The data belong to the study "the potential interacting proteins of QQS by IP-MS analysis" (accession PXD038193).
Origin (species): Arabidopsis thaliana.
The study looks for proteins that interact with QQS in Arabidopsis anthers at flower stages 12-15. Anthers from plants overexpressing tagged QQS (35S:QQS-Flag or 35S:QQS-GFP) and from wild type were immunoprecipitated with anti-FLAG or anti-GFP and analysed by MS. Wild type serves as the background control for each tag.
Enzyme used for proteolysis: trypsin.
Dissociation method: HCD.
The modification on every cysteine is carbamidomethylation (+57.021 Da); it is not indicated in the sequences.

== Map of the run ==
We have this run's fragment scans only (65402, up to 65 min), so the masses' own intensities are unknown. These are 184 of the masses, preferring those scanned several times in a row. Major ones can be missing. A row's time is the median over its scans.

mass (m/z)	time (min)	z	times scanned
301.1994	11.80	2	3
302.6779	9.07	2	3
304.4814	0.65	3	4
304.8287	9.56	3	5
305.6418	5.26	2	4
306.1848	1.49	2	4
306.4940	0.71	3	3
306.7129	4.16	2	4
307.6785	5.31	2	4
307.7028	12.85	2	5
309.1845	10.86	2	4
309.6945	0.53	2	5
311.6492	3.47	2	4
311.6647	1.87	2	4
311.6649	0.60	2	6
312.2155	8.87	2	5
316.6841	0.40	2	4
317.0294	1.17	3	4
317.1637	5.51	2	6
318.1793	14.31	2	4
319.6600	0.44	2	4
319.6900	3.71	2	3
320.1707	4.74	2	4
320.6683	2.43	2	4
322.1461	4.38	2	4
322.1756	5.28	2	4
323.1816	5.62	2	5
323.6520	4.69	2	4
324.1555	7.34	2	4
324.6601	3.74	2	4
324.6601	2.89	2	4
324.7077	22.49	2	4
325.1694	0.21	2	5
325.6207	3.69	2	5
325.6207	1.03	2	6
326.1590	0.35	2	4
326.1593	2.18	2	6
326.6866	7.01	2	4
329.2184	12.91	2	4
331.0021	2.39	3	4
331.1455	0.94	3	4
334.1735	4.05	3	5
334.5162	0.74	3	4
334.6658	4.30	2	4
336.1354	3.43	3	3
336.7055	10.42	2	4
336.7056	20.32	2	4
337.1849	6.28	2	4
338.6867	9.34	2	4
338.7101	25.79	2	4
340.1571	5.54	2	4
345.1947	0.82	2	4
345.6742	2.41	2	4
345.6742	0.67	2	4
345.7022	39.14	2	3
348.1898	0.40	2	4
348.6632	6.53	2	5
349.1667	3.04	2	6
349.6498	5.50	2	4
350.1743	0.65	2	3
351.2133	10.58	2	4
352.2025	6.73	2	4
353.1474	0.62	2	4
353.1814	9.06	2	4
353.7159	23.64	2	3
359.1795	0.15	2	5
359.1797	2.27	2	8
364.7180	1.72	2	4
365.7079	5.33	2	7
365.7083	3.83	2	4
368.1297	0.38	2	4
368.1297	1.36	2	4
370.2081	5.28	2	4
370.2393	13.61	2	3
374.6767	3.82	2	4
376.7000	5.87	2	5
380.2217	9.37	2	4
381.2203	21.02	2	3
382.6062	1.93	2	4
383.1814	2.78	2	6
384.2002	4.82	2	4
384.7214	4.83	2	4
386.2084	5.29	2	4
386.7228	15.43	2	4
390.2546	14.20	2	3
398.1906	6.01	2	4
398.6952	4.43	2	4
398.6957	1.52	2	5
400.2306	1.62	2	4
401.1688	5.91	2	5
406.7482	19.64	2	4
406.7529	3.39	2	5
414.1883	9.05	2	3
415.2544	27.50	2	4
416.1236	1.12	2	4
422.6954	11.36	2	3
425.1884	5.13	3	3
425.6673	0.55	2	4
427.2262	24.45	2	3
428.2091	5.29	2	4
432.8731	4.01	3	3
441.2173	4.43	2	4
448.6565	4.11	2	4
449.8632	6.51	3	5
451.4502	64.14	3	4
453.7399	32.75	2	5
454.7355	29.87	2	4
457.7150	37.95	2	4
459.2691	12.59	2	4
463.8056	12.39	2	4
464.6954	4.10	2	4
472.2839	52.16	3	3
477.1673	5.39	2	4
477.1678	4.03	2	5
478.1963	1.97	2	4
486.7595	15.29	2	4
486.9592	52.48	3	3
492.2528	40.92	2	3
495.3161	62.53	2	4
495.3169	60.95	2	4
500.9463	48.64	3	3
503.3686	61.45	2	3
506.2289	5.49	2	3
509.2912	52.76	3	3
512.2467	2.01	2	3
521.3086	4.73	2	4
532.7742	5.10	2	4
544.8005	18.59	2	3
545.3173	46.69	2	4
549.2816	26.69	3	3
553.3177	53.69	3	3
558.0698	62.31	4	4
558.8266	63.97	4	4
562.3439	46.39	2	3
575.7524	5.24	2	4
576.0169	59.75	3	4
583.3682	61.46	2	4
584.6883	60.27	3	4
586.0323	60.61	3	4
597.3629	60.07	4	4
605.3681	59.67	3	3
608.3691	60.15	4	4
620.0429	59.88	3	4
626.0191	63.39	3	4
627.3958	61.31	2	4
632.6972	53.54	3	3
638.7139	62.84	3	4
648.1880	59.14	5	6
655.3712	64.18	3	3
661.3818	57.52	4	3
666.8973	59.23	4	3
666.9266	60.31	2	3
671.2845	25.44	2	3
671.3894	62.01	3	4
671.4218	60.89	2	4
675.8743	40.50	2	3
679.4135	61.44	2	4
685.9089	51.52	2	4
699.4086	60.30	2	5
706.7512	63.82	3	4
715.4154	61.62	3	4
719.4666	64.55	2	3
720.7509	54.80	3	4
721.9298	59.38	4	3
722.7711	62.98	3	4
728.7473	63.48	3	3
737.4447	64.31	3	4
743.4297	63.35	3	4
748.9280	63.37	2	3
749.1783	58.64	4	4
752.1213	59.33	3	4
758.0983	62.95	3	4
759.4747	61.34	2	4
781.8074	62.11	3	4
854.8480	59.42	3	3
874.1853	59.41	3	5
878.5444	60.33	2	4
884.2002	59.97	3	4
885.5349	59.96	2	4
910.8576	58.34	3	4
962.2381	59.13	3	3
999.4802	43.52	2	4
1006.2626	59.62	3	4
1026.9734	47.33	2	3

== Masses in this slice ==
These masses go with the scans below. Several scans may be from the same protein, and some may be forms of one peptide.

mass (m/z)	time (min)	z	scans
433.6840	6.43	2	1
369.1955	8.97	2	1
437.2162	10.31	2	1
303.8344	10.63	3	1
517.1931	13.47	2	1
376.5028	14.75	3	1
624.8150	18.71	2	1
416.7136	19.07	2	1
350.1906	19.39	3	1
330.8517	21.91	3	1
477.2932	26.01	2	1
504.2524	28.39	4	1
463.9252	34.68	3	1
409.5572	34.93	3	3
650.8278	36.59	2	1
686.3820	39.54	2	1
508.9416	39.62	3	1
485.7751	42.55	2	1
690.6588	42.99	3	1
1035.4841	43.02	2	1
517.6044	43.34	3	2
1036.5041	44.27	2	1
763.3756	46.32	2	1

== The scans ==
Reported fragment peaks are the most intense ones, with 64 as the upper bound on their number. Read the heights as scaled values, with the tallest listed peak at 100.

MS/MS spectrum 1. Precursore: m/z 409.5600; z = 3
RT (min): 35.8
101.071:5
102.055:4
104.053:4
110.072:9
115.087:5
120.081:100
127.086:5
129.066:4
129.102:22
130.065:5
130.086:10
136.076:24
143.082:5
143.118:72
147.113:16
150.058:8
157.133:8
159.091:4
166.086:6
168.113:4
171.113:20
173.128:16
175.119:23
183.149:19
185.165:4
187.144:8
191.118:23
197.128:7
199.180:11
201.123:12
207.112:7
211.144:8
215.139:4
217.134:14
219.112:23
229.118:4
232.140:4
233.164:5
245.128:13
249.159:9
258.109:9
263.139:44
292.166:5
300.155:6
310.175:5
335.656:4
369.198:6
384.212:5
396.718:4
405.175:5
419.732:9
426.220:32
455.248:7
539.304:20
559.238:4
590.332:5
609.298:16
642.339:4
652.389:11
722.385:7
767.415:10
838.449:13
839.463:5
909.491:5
Putative peptide: AVFAADLLGHGR (confidence 0.99)
Explained peaks: {"y1": 175.119, "y2": 232.140, "y3": 369.198, "y4": 426.220, "y5": 539.304, "y6": 652.389, "y7": 767.415, "y7++": 384.212, "y8": 838.449, "y8++": 419.732, "y9": 909.491, "y9++": 455.248, "b2": 171.113, "a2": 143.118, "int(AA-CO)": 115.087, "int(AA)": 143.082, "int(FA-CO)": 191.118, "int(DL-CO)": 201.123, "int(FA)": 219.112, "int(DL)": 229.118, "int(AAD)": 258.109, "int(ADL)": 300.155, "int(FAAD)": 405.175, "immonium H": 110.072, "immonium F": 120.081}

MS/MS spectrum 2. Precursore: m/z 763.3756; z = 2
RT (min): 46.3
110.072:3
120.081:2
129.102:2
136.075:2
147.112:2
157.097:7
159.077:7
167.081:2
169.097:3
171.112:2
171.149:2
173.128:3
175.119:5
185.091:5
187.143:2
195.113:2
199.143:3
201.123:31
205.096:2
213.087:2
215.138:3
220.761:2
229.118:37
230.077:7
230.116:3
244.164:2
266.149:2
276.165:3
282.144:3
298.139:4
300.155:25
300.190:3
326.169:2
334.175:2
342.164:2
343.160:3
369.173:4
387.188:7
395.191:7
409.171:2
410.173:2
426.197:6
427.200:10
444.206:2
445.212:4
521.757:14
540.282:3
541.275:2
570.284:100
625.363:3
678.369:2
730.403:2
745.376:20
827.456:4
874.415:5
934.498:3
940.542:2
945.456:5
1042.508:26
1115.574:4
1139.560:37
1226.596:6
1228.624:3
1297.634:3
Putative peptide: DLASPPAEPWWTR (confidence 0.99)
Explained peaks: {"y1": 175.119, "y2": 276.165, "y5": 745.376, "y6": 874.415, "y7": 945.456, "y8": 1042.508, "y8++": 521.757, "y9": 1139.560, "y9++": 570.284, "y10": 1226.596, "y11": 1297.634, "b2": 229.118, "b3": 300.155, "b4": 387.188, "b3-H2O": 282.144, "b4-H2O": 369.173, "a2": 201.123, "int(SP-CO)": 157.097, "int(AS)": 159.077, "int(SP-H2O)": 167.081, "int(PA)": 169.097, "int(SP)": 185.091, "int(PP)": 195.113, "int(PPA)": 266.149, "int(PAE)": 298.139, "int(PPAE)": 395.191}

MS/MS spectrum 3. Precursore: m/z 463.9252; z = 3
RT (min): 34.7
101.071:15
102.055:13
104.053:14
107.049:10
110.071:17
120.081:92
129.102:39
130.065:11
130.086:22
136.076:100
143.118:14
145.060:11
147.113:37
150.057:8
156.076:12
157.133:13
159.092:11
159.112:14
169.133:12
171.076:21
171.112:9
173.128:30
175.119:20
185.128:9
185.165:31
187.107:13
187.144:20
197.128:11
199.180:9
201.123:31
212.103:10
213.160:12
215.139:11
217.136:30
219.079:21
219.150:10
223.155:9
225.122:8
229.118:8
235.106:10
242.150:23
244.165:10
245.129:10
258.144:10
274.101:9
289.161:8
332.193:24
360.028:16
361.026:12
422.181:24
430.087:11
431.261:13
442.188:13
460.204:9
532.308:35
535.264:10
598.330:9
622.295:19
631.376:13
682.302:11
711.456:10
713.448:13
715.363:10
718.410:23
Putative peptide: SGESVVLSVTVGGAK (confidence 0.99)
Explained peaks: {"y1": 147.113, "y4": 332.193, "y5": 431.261, "y6": 532.308, "y7": 631.376, "y8": 718.410, "b2": 145.060, "b3": 274.101, "b5": 460.204, "y1-H2O": 129.102, "y1-NH3": 130.086, "y2-NH3": 201.123, "y3-NH3": 258.144, "b5-H2O": 442.188, "immonium E": 102.055}

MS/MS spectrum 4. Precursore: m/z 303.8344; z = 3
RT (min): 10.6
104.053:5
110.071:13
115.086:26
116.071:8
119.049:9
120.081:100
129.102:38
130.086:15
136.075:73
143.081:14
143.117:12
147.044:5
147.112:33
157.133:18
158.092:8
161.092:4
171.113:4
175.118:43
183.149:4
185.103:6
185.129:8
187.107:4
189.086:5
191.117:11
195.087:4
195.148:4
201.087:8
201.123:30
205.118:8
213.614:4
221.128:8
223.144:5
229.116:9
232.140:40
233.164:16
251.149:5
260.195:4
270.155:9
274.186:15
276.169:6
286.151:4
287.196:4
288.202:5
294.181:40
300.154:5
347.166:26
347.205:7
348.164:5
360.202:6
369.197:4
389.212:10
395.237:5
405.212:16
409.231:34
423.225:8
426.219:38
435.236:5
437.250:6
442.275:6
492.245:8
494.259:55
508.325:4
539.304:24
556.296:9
Relative to scan 1, the neutral mass is about 317.18 Da lighter. Shared peaks include that scan's y1, y2, y3, y4 and y5.
Putative peptide: AADLLGHGR (confidence 0.99)
Explained peaks: {"y1": 175.118, "y2": 232.140, "y3": 369.197, "y3++": 185.103, "y4": 426.219, "y4++": 213.614, "y5": 539.304, "y5++": 270.155, "b2": 143.081, "y1-NH3": 158.092, "a2": 115.086, "int(ADL)": 300.154, "immonium H": 110.071}

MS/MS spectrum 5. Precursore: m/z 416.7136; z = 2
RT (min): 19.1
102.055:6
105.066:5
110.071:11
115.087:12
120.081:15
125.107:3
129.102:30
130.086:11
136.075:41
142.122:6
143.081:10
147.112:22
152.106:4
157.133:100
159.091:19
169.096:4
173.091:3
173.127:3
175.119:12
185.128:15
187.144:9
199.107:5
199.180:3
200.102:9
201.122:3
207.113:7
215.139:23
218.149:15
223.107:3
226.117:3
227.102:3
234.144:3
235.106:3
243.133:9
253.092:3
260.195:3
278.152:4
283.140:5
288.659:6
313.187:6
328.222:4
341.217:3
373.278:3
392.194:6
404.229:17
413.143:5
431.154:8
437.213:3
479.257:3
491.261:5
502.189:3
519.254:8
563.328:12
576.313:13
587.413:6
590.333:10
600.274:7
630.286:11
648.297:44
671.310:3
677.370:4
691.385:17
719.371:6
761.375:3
Putative peptide: AIEDWAK (confidence 0.99)
Explained peaks: {"y1": 147.112, "y2": 218.149, "y3": 404.229, "y4": 519.254, "y5": 648.297, "y6": 761.375, "b2": 185.128, "y1-H2O": 129.102, "y1-NH3": 130.086, "y2-NH3": 201.122, "y5-H2O": 630.286, "a2": 157.133, "int(IE-CO)": 215.139, "int(IE)": 243.133, "int(EDW-H2O)": 413.143, "int(EDW)": 431.154, "int(EDWA)": 502.189, "immonium E": 102.055, "immonium W": 159.091}

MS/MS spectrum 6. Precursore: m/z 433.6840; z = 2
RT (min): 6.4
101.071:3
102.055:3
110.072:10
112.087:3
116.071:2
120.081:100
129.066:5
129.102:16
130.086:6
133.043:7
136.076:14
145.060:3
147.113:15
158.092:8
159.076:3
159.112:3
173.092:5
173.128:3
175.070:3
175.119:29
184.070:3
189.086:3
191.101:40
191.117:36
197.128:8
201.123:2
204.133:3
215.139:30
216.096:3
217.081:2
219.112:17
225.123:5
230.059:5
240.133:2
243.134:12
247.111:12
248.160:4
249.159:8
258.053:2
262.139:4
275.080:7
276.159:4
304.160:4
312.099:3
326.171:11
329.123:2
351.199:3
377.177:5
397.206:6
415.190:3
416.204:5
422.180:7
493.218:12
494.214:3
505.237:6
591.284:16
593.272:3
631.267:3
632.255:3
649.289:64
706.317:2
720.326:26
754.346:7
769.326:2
Putative peptide: CNVASCR (confidence 0.90)
Explained peaks: {"y1": 175.119, "y3": 422.180, "y4": 493.218, "y4++": 247.111, "y6": 706.317, "b2": 275.080, "y1-NH3": 158.092, "b2-NH3": 258.053, "a1": 133.043, "immonium R-NH3": 112.087}

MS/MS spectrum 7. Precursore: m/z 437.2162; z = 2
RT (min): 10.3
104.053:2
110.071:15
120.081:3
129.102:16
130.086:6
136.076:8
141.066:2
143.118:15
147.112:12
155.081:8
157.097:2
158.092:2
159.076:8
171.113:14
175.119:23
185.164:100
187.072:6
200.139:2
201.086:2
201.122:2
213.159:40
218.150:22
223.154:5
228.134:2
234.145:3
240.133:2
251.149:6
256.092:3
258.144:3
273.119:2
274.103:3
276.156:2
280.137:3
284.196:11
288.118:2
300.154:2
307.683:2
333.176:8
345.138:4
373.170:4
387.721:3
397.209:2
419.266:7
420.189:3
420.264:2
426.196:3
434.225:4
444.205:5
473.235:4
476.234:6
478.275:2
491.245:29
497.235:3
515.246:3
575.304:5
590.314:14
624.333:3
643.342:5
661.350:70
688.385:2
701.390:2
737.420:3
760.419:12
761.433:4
Putative peptide: no confident match

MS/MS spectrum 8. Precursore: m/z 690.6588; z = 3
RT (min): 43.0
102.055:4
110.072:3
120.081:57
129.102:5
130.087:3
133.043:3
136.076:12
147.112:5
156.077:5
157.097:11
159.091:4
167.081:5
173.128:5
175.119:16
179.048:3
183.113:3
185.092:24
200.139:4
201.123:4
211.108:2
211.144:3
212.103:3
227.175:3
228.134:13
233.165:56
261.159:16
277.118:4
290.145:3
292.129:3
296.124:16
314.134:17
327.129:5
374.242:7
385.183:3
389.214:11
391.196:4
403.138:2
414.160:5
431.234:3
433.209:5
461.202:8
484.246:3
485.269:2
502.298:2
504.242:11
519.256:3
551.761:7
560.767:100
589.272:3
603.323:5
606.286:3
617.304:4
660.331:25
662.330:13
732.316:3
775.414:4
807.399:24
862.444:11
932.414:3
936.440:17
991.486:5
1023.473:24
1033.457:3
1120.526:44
Putative peptide: LNYQSPNDFESLCQNLK (confidence 0.99)
Explained peaks: {"y1": 147.112, "y3": 374.242, "y4": 502.298, "y5": 662.330, "y6": 775.414, "y7": 862.444, "y8": 991.486, "b2": 228.134, "b3": 391.196, "b4": 519.256, "b5": 606.286, "b8": 932.414, "y1-H2O": 129.102, "y1-NH3": 130.087, "y4-NH3": 485.269, "b2-NH3": 211.108, "a2": 200.139, "int(SP-CO)": 157.097, "int(SP-H2O)": 167.081, "int(SL-CO)": 173.128, "int(SL-H2O)": 183.113, "int(SP)": 185.092, "int(SL)": 201.123, "int(PN)": 212.103, "int(FE)": 277.118, "int(YQ)": 292.129, "int(PND)": 327.129, "int(CQN)": 403.138, "int(SPND)": 414.160, "immonium E": 102.055, "immonium F": 120.081, "immonium C(cam)": 133.043, "immonium Y": 136.076}
Probable co-eluting peptide: FLPSEFGVDVDR, 2+, precursor 690.84. Ions: y1 175.119, b2 261.159, y2 290.145, y3 389.214, y4 504.242, y6 660.331, y7 807.399, y8 936.440, y9 1023.473, y10 1120.526

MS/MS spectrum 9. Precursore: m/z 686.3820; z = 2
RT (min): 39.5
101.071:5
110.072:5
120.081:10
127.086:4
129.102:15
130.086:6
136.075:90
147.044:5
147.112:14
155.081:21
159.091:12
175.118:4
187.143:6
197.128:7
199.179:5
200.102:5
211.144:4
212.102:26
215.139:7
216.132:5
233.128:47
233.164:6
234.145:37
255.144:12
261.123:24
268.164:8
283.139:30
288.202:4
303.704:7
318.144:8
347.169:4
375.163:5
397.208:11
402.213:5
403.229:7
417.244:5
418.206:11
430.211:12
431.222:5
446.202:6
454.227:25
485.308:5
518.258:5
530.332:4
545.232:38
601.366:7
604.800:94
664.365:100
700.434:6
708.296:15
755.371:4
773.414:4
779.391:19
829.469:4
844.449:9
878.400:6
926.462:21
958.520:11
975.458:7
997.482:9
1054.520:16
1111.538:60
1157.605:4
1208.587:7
Putative peptide: LTAQEEVALELR (confidence 0.90)
Explained peaks: {"y1": 175.118, "y2": 288.202, "y3": 417.244, "y4": 530.332, "y5": 601.366, "y6": 700.434, "y7": 829.469, "y8": 958.520, "y10": 1157.605, "b2": 215.139, "b2-H2O": 197.128, "b3-H2O": 268.164, "b4-NH3": 397.208, "a2": 187.143, "immonium Q": 101.071}
Probable co-eluting peptide: YPGGAFDPLGYSK, 2+, precursor 686.33. Ions: y1 147.112, y2 234.145, b2 261.123, b3 318.144, b4 375.163, b5 446.202, y4 454.227, y6 664.365, b7 708.296, y7 779.391, y8 926.462, b10 975.458, y10 1054.520, y11 1111.538, y12 1208.587

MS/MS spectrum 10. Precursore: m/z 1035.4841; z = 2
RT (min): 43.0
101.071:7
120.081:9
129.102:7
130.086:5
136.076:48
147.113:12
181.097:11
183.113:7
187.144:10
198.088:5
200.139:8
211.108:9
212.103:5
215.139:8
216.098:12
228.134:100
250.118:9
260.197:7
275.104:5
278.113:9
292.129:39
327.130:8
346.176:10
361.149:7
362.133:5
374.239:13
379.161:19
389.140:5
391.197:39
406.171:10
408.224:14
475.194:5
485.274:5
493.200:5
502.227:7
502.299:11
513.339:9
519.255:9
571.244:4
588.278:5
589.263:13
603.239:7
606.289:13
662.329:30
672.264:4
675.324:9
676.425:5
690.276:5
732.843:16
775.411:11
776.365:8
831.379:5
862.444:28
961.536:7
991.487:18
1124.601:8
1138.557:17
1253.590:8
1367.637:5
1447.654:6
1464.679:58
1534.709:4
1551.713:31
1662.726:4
The same neutral mass as scan 8, at another charge and at about the same time. Recurring here: scan 8's b5, y1, y3, y4, y5, y6, y7 and y8.
Putative peptide: LNYQSPNDFESLCQNLK (confidence 0.99)
Explained peaks: {"y1": 147.113, "y2": 260.197, "y3": 374.239, "y4": 502.299, "y5": 662.329, "y6": 775.411, "y7": 862.444, "y8": 991.487, "y9": 1138.557, "y10": 1253.590, "y11": 1367.637, "y12": 1464.679, "y12++": 732.843, "y13": 1551.713, "y13++": 776.365, "b2": 228.134, "b3": 391.197, "b4": 519.255, "b5": 606.289, "y1-H2O": 129.102, "y1-NH3": 130.086, "y4-NH3": 485.274, "y12-NH3": 1447.654, "y14-H2O++": 831.379, "b2-NH3": 211.108, "b4-NH3": 502.227, "b5-H2O": 588.278, "b5-NH3": 589.263, "a2": 200.139, "int(QS-H2O)": 198.088, "int(PN)": 212.103, "int(QS)": 216.098, "int(NY-CO)": 250.118, "int(NY)": 278.113, "int(YQ)": 292.129, "int(PND)": 327.130, "int(YQS-H2O)": 361.149, "int(YQS)": 379.161, "int(NYQ)": 406.171, "int(PNDFE)": 603.239, "int(PNDFES)": 690.276, "immonium Q": 101.071, "immonium F": 120.081, "immonium Y": 136.076}

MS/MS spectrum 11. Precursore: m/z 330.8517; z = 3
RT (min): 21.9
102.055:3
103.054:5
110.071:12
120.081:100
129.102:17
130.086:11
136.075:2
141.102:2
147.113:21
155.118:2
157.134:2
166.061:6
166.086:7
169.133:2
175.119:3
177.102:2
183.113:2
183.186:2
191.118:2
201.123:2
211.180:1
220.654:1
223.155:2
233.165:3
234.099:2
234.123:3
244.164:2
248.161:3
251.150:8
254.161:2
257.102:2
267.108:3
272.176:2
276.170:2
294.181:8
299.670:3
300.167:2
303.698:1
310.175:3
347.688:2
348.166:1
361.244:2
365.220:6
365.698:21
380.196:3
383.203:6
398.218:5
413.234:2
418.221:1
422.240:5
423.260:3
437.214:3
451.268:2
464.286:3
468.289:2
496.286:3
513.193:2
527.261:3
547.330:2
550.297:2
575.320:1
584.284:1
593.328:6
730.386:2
Putative peptide: FIHEVAFK (confidence 0.99)
Explained peaks: {"y1": 147.113, "y2": 294.181, "y3": 365.220, "y3++": 183.113, "y4": 464.286, "y5": 593.328, "y6": 730.386, "y6++": 365.698, "y7++": 422.240, "b3": 398.218, "b4": 527.261, "y1-H2O": 129.102, "y1-NH3": 130.086, "y2-H2O": 276.170, "y5-H2O": 575.320, "y7-H2O++": 413.234, "a2": 233.165, "int(IH-CO)": 223.155, "int(IH)": 251.150, "int(HE)": 267.108, "int(HEVA)": 437.214, "immonium E": 102.055, "immonium H": 110.071, "immonium F": 120.081}

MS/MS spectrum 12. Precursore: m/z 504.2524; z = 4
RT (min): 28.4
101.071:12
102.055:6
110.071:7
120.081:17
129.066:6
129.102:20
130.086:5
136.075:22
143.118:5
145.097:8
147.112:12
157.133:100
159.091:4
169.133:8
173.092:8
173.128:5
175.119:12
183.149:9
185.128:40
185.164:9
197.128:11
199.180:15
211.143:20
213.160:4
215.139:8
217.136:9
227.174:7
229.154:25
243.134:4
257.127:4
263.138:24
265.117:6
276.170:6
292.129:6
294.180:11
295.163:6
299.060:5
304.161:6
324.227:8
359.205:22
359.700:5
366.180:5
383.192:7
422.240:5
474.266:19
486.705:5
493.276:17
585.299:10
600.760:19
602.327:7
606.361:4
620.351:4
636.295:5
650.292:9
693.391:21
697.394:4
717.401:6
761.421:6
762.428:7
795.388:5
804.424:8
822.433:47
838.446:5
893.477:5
Putative peptide: FKAEDDEHVEVIQGIER (confidence 0.99)
Explained peaks: {"y1": 175.119, "y2": 304.161, "y4": 474.266, "y5": 602.327, "b2": 276.170, "b8++": 486.705, "b10++": 600.760, "b11++": 650.292, "y5-NH3": 585.299, "y6-H2O": 697.394, "immonium Q": 101.071, "immonium E": 102.055, "immonium H": 110.071, "immonium F": 120.081}

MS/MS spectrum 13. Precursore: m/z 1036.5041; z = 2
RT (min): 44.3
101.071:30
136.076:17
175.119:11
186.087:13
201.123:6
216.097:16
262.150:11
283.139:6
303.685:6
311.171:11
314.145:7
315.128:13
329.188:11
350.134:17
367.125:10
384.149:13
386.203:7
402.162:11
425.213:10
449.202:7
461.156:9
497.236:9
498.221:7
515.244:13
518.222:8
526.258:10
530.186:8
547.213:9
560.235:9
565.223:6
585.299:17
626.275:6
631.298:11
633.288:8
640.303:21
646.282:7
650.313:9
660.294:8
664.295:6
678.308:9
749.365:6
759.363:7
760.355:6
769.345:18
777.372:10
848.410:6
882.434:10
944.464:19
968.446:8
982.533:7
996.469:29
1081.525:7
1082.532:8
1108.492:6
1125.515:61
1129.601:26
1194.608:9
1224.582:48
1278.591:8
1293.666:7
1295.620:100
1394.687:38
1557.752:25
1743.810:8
Putative peptide: LSQGEYVAVENLENTYSR (confidence 0.99)
Explained peaks: {"y1": 175.119, "y2": 262.150, "y3": 425.213, "y4": 526.258, "y5": 640.303, "y6": 769.345, "y7": 882.434, "y8": 996.469, "y9": 1125.515, "y10": 1224.582, "y11": 1295.620, "y12": 1394.687, "y13": 1557.752, "y15": 1743.810, "b2": 201.123, "b4": 386.203, "b5": 515.244, "b6": 678.308, "b7": 777.372, "b8": 848.410, "y9-NH3": 1108.492, "y11-NH3": 1278.591, "b3-H2O": 311.171, "b5-H2O": 497.236, "b5-NH3": 498.221, "b6-H2O": 660.294, "b7-H2O": 759.363, "b7-NH3": 760.355, "a6": 650.313, "int(QG)": 186.087, "int(SQ)": 216.097, "int(QGE)": 315.128, "int(GEY)": 350.134, "int(SQGE)": 402.162, "int(GEYV)": 449.202, "immonium Q": 101.071, "immonium Y": 136.076}

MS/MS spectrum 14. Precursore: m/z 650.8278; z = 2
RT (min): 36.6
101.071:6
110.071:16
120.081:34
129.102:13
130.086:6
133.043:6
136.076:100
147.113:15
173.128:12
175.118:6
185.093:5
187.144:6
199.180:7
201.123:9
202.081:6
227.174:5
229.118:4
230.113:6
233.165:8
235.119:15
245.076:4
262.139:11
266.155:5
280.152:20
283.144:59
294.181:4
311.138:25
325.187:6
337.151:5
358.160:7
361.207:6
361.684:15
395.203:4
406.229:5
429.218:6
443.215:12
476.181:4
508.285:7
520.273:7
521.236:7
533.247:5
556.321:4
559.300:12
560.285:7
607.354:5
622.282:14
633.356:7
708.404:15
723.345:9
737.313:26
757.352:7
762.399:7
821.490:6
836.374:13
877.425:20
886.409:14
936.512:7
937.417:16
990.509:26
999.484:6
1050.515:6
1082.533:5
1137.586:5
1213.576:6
Putative peptide: YFLDELNSTAK (confidence 0.99)
Explained peaks: {"y1": 147.113, "y4": 406.229, "y5": 520.273, "y6": 633.356, "y7": 762.399, "y8": 877.425, "y9": 990.509, "y10": 1137.586, "b2": 311.138, "y1-H2O": 129.102, "y1-NH3": 130.086, "y2-NH3": 201.123, "y10-H2O++": 560.285, "b4-H2O": 521.236, "a2": 283.144, "int(NS)": 202.081, "int(LD)": 229.118, "int(DE)": 245.076, "int(LDE)": 358.160, "immonium F": 120.081, "immonium Y": 136.076}
Probable co-eluting peptide: QTIPHYYLTVDTCVDK, 3+, precursor 651.65. Ions: b2 230.113, y2 262.139, y3 361.207, y5 622.282, y6 737.313, y9 1050.515, y10 1213.576

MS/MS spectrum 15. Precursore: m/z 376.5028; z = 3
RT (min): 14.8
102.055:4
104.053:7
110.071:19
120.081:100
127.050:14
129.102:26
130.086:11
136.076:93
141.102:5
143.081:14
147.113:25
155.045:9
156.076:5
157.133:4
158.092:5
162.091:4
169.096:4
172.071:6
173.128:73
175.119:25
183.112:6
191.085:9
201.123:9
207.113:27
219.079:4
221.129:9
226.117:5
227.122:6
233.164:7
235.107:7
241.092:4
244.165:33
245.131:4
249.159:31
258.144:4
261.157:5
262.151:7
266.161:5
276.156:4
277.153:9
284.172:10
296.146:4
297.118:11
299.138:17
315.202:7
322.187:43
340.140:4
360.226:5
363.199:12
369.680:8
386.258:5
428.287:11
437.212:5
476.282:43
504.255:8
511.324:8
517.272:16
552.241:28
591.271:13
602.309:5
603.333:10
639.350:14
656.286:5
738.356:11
Putative peptide: GNSMFSGYHK (confidence 0.99)
Explained peaks: {"y1": 147.113, "y2": 284.172, "y4": 504.255, "y5++": 296.146, "y6": 738.356, "y6++": 369.680, "b2": 172.071, "y1-H2O": 129.102, "y1-NH3": 130.086, "y2-H2O": 266.161, "b2-NH3": 155.045, "b3-H2O": 241.092, "immonium M": 104.053, "immonium H": 110.071, "immonium F": 120.081, "immonium Y": 136.076}

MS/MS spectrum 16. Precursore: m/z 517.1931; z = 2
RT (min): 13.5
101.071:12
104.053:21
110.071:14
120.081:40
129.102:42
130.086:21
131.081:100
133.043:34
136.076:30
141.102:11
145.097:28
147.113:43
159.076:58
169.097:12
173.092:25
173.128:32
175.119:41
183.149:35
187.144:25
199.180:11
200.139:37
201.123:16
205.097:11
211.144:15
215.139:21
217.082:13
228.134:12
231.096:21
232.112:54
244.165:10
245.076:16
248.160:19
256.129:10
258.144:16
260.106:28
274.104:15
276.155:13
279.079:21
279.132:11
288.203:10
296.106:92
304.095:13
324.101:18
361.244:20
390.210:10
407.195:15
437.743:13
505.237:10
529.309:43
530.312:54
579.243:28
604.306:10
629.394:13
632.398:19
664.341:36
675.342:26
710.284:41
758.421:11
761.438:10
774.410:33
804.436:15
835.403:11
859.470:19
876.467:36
Putative peptide: CYMGDMEK (confidence 0.99)
Explained peaks: {"y1": 147.113, "y2": 276.155, "y3": 407.195, "y5": 579.243, "y6": 710.284, "b2": 324.101, "y1-H2O": 129.102, "y1-NH3": 130.086, "y2-H2O": 258.144, "a1": 133.043, "a2": 296.106, "int(MGD)": 304.095, "immonium M": 104.053, "immonium Y": 136.076}

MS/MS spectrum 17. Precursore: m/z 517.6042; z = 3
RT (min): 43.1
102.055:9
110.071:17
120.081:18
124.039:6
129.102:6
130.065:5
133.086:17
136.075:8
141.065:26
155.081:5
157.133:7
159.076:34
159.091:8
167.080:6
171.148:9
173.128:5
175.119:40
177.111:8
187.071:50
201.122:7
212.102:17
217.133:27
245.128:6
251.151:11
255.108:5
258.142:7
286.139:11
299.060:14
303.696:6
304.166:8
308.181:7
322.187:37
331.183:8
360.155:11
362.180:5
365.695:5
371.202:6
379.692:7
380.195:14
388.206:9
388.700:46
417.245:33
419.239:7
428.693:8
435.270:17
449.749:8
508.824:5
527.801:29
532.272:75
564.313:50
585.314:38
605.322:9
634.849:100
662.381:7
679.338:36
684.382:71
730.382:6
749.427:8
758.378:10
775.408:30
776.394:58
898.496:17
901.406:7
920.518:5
Putative peptide: AIHLEPNPFDIER (confidence 0.99)
Explained peaks: {"y1": 175.119, "y3": 417.245, "y4": 532.272, "y5": 679.338, "y6": 776.394, "y6++": 388.700, "b3": 322.187, "b4": 435.270, "b5": 564.313, "b6++": 331.183, "b7": 775.408, "b7++": 388.206, "b7-NH3": 758.378, "b7-NH3++": 379.692, "a2": 157.133, "int(PN)": 212.102, "int(PF-CO)": 217.133, "int(PF)": 245.128, "int(IH)": 251.151, "int(PFD)": 360.155, "int(HLE-H2O)": 362.180, "int(HLE)": 380.195, "immonium E": 102.055, "immonium H": 110.071, "immonium F": 120.081}

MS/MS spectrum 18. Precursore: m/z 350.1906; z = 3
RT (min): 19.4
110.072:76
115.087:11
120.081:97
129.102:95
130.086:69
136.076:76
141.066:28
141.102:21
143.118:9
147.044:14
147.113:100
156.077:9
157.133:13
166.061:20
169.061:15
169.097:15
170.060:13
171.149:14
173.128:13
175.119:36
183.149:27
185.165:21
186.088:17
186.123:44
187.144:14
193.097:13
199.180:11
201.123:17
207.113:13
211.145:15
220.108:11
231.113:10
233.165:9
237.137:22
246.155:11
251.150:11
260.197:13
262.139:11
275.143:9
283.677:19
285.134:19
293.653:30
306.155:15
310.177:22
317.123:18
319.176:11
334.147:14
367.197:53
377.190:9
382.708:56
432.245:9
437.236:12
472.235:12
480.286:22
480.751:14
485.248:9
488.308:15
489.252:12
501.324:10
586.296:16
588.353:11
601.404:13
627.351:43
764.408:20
Putative peptide: ANVHFIGYK (confidence 0.99)
Explained peaks: {"y1": 147.113, "y2": 310.177, "y3": 367.197, "y4": 480.286, "y5": 627.351, "y6": 764.408, "y6++": 382.708, "y7++": 432.245, "b2": 186.088, "y1-H2O": 129.102, "y1-NH3": 130.086, "y8-NH3++": 480.751, "b2-NH3": 169.061, "int(VH)": 237.137, "int(HF)": 285.134, "immonium H": 110.072, "immonium F": 120.081, "immonium Y": 136.076}

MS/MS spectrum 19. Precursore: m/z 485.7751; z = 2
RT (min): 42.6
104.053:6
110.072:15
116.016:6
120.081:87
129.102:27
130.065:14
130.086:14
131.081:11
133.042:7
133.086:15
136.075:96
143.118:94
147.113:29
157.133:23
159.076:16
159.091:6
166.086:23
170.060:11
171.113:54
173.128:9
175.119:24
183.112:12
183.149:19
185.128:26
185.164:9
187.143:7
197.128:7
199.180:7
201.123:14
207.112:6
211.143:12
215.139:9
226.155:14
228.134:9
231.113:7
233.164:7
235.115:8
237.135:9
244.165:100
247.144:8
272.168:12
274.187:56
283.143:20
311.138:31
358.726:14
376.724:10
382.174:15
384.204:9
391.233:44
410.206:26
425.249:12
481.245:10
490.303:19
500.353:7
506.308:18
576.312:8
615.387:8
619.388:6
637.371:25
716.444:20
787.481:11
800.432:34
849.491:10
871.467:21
Putative peptide: VAYFVFPK (confidence 0.99)
Explained peaks: {"y1": 147.113, "y2": 244.165, "y3": 391.233, "y4": 490.303, "y5": 637.371, "y6": 800.432, "y7": 871.467, "b2": 171.113, "b4": 481.245, "y1-H2O": 129.102, "y1-NH3": 130.086, "y2-H2O": 226.155, "a2": 143.118, "int(FV)": 247.144, "int(YF-CO)": 283.143, "int(YF)": 311.138, "int(AYF)": 382.174, "int(YFV)": 410.206, "immonium F": 120.081, "immonium Y": 136.075}

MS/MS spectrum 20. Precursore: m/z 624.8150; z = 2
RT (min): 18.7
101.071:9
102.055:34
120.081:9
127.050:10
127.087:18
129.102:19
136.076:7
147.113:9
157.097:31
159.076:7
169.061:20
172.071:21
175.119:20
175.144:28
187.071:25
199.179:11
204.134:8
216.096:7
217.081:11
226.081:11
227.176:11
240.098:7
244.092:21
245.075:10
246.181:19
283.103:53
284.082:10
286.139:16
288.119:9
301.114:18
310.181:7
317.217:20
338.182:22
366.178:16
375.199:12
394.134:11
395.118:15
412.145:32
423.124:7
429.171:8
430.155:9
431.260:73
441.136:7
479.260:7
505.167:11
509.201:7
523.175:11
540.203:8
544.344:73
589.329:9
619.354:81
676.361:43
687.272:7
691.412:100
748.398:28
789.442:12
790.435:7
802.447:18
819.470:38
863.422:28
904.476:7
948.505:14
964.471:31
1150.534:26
Putative peptide: GNGNDISTLAER at M+2 (confidence 0.85)
Explained peaks: {"y1": 175.119, "y3": 375.199, "y5": 589.329, "y6": 676.361, "y7": 789.442, "y8": 904.476, "b2": 172.071, "b5-NH3": 441.136, "immonium E": 102.055}

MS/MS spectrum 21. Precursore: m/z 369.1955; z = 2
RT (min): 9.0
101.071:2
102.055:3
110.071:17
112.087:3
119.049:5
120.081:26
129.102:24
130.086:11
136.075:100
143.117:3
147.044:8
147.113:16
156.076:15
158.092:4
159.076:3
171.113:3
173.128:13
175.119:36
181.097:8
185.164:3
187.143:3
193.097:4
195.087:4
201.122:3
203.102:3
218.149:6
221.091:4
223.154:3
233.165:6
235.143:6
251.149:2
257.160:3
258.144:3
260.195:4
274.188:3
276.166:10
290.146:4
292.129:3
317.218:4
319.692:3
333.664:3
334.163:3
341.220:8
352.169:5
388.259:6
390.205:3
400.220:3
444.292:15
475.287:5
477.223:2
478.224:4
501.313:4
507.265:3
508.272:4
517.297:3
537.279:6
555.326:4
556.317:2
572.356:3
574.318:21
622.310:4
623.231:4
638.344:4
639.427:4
Putative peptide: YGEAGLK (confidence 0.90)
Explained peaks: {"y1": 147.113, "y2": 260.195, "y3": 317.218, "y4": 388.259, "y5": 517.297, "y6": 574.318, "b2": 221.091, "y1-H2O": 129.102, "y1-NH3": 130.086, "a2": 193.097, "immonium E": 102.055, "immonium Y": 136.075}

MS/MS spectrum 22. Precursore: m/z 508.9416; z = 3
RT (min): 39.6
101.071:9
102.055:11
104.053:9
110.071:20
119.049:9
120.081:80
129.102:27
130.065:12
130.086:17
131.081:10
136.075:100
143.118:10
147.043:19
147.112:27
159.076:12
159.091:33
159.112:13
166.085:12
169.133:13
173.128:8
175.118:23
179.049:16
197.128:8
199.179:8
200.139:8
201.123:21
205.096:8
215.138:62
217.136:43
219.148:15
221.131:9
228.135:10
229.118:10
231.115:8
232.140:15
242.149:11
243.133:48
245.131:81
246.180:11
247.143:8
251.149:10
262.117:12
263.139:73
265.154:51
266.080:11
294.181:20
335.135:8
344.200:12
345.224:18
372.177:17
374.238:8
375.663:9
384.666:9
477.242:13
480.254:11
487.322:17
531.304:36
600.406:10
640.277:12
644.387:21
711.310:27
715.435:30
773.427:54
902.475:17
Putative peptide: LHEEMAVDLIQVK (confidence 0.90)
Explained peaks: {"y1": 147.112, "y2": 246.180, "y3": 374.238, "y4": 487.322, "y5": 600.406, "y6": 715.435, "b2": 251.149, "b5": 640.277, "b6": 711.310, "y1-H2O": 129.102, "y1-NH3": 130.086, "immonium Q": 101.071, "immonium E": 102.055, "immonium M": 104.053, "immonium H": 110.071}

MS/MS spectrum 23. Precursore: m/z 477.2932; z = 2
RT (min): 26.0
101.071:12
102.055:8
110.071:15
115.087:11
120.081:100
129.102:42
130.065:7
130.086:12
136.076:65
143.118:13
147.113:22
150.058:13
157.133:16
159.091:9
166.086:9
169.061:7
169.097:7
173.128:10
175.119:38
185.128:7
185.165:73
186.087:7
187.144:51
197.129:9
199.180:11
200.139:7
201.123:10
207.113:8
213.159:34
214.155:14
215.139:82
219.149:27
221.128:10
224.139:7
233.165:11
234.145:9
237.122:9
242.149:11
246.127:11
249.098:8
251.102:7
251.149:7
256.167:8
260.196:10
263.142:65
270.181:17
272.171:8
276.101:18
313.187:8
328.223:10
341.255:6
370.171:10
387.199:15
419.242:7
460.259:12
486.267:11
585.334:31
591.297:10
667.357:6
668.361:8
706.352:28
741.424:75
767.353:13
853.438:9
Putative peptide: LVGVVVPDR (confidence 0.99)
Explained peaks: {"y1": 175.119, "y3": 387.199, "y4": 486.267, "y5": 585.334, "y7": 741.424, "b2": 213.159, "b3": 270.181, "y3-NH3": 370.171, "a2": 185.165, "int(VGV)": 256.167}

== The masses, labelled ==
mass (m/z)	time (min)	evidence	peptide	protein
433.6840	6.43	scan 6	CNVASCR	UPF1
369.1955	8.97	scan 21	YGEAGLK	DJA6
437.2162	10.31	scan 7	unlabelled	-
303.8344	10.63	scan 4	AADLLGHGR	CSE
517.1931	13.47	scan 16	CYMGDMEK	CSE
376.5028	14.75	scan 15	GNSMFSGYHK	LACS2
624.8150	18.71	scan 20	GNGNDISTLAER at M+2	hypothetical protein (A0A7G2FBZ1)
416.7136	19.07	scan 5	AIEDWAK	LACS2
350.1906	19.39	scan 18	ANVHFIGYK	HDT2
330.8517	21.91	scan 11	FIHEVAFK	hypothetical protein (A0A7G2FBZ1)
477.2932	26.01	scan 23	LVGVVVPDR	LACS2
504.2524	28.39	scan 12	FKAEDDEHVEVIQGIER	SMT2
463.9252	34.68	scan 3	SGESVVLSVTVGGAK	HDT2
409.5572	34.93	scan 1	AVFAADLLGHGR	CSE
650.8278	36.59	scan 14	YFLDELNSTAK	LACS2
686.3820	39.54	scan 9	LTAQEEVALELR	UPF1
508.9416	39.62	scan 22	LHEEMAVDLIQVK	SMT2
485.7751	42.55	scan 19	VAYFVFPK	UPF1
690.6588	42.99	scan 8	LNYQSPNDFESLCQNLK	LACS2
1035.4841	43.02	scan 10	LNYQSPNDFESLCQNLK	LACS2
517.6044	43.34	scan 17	AIHLEPNPFDIER	LACS2
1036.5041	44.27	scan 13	LSQGEYVAVENLENTYSR	LACS2
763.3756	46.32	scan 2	DLASPPAEPWWTR	SMT2

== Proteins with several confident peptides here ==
- Scans 1, 4 and 16: 3 peptides of Caffeoylshikimate esterase (CSE, Q9C942). These scans cover residues 94-105 and 111-118 of its 332 residues.
- Scans 2, 12 and 22: 3 peptides of 24-methylenesterol C-methyltransferase 2 (SMT2, Q39227). These scans cover residues 110-122, 235-251 and 280-292 of its 361 residues.
- Scans 3 and 18: 2 peptides of Histone deacetylase HDT2 (HDT2, Q56WH4). These scans cover residues 37-51 and 84-92 of its 306 residues.
- Scans 5, 8, 10, 13, 14, 15, 17 and 23: 7 peptides of Long chain acyl-CoA synthetase 2 (LACS2, Q9XIA9). These scans cover residues 476-485, 525-542, 560-568, 570-593, 597-607 and 619-631 of its 665 residues.
- Scans 6, 9 and 19: 3 peptides of Regulator of nonsense transcripts 1 homolog (UPF1, Q9FJR0). These scans cover residues 154-160, 361-368 and 403-414 of its 1254 residues.
- Scans 11 and 20: 2 peptides of hypothetical protein (AT9943_LOCUS18922, A0A7G2FBZ1). These scans cover residues 102-113 and 315-322 of its 331 residues.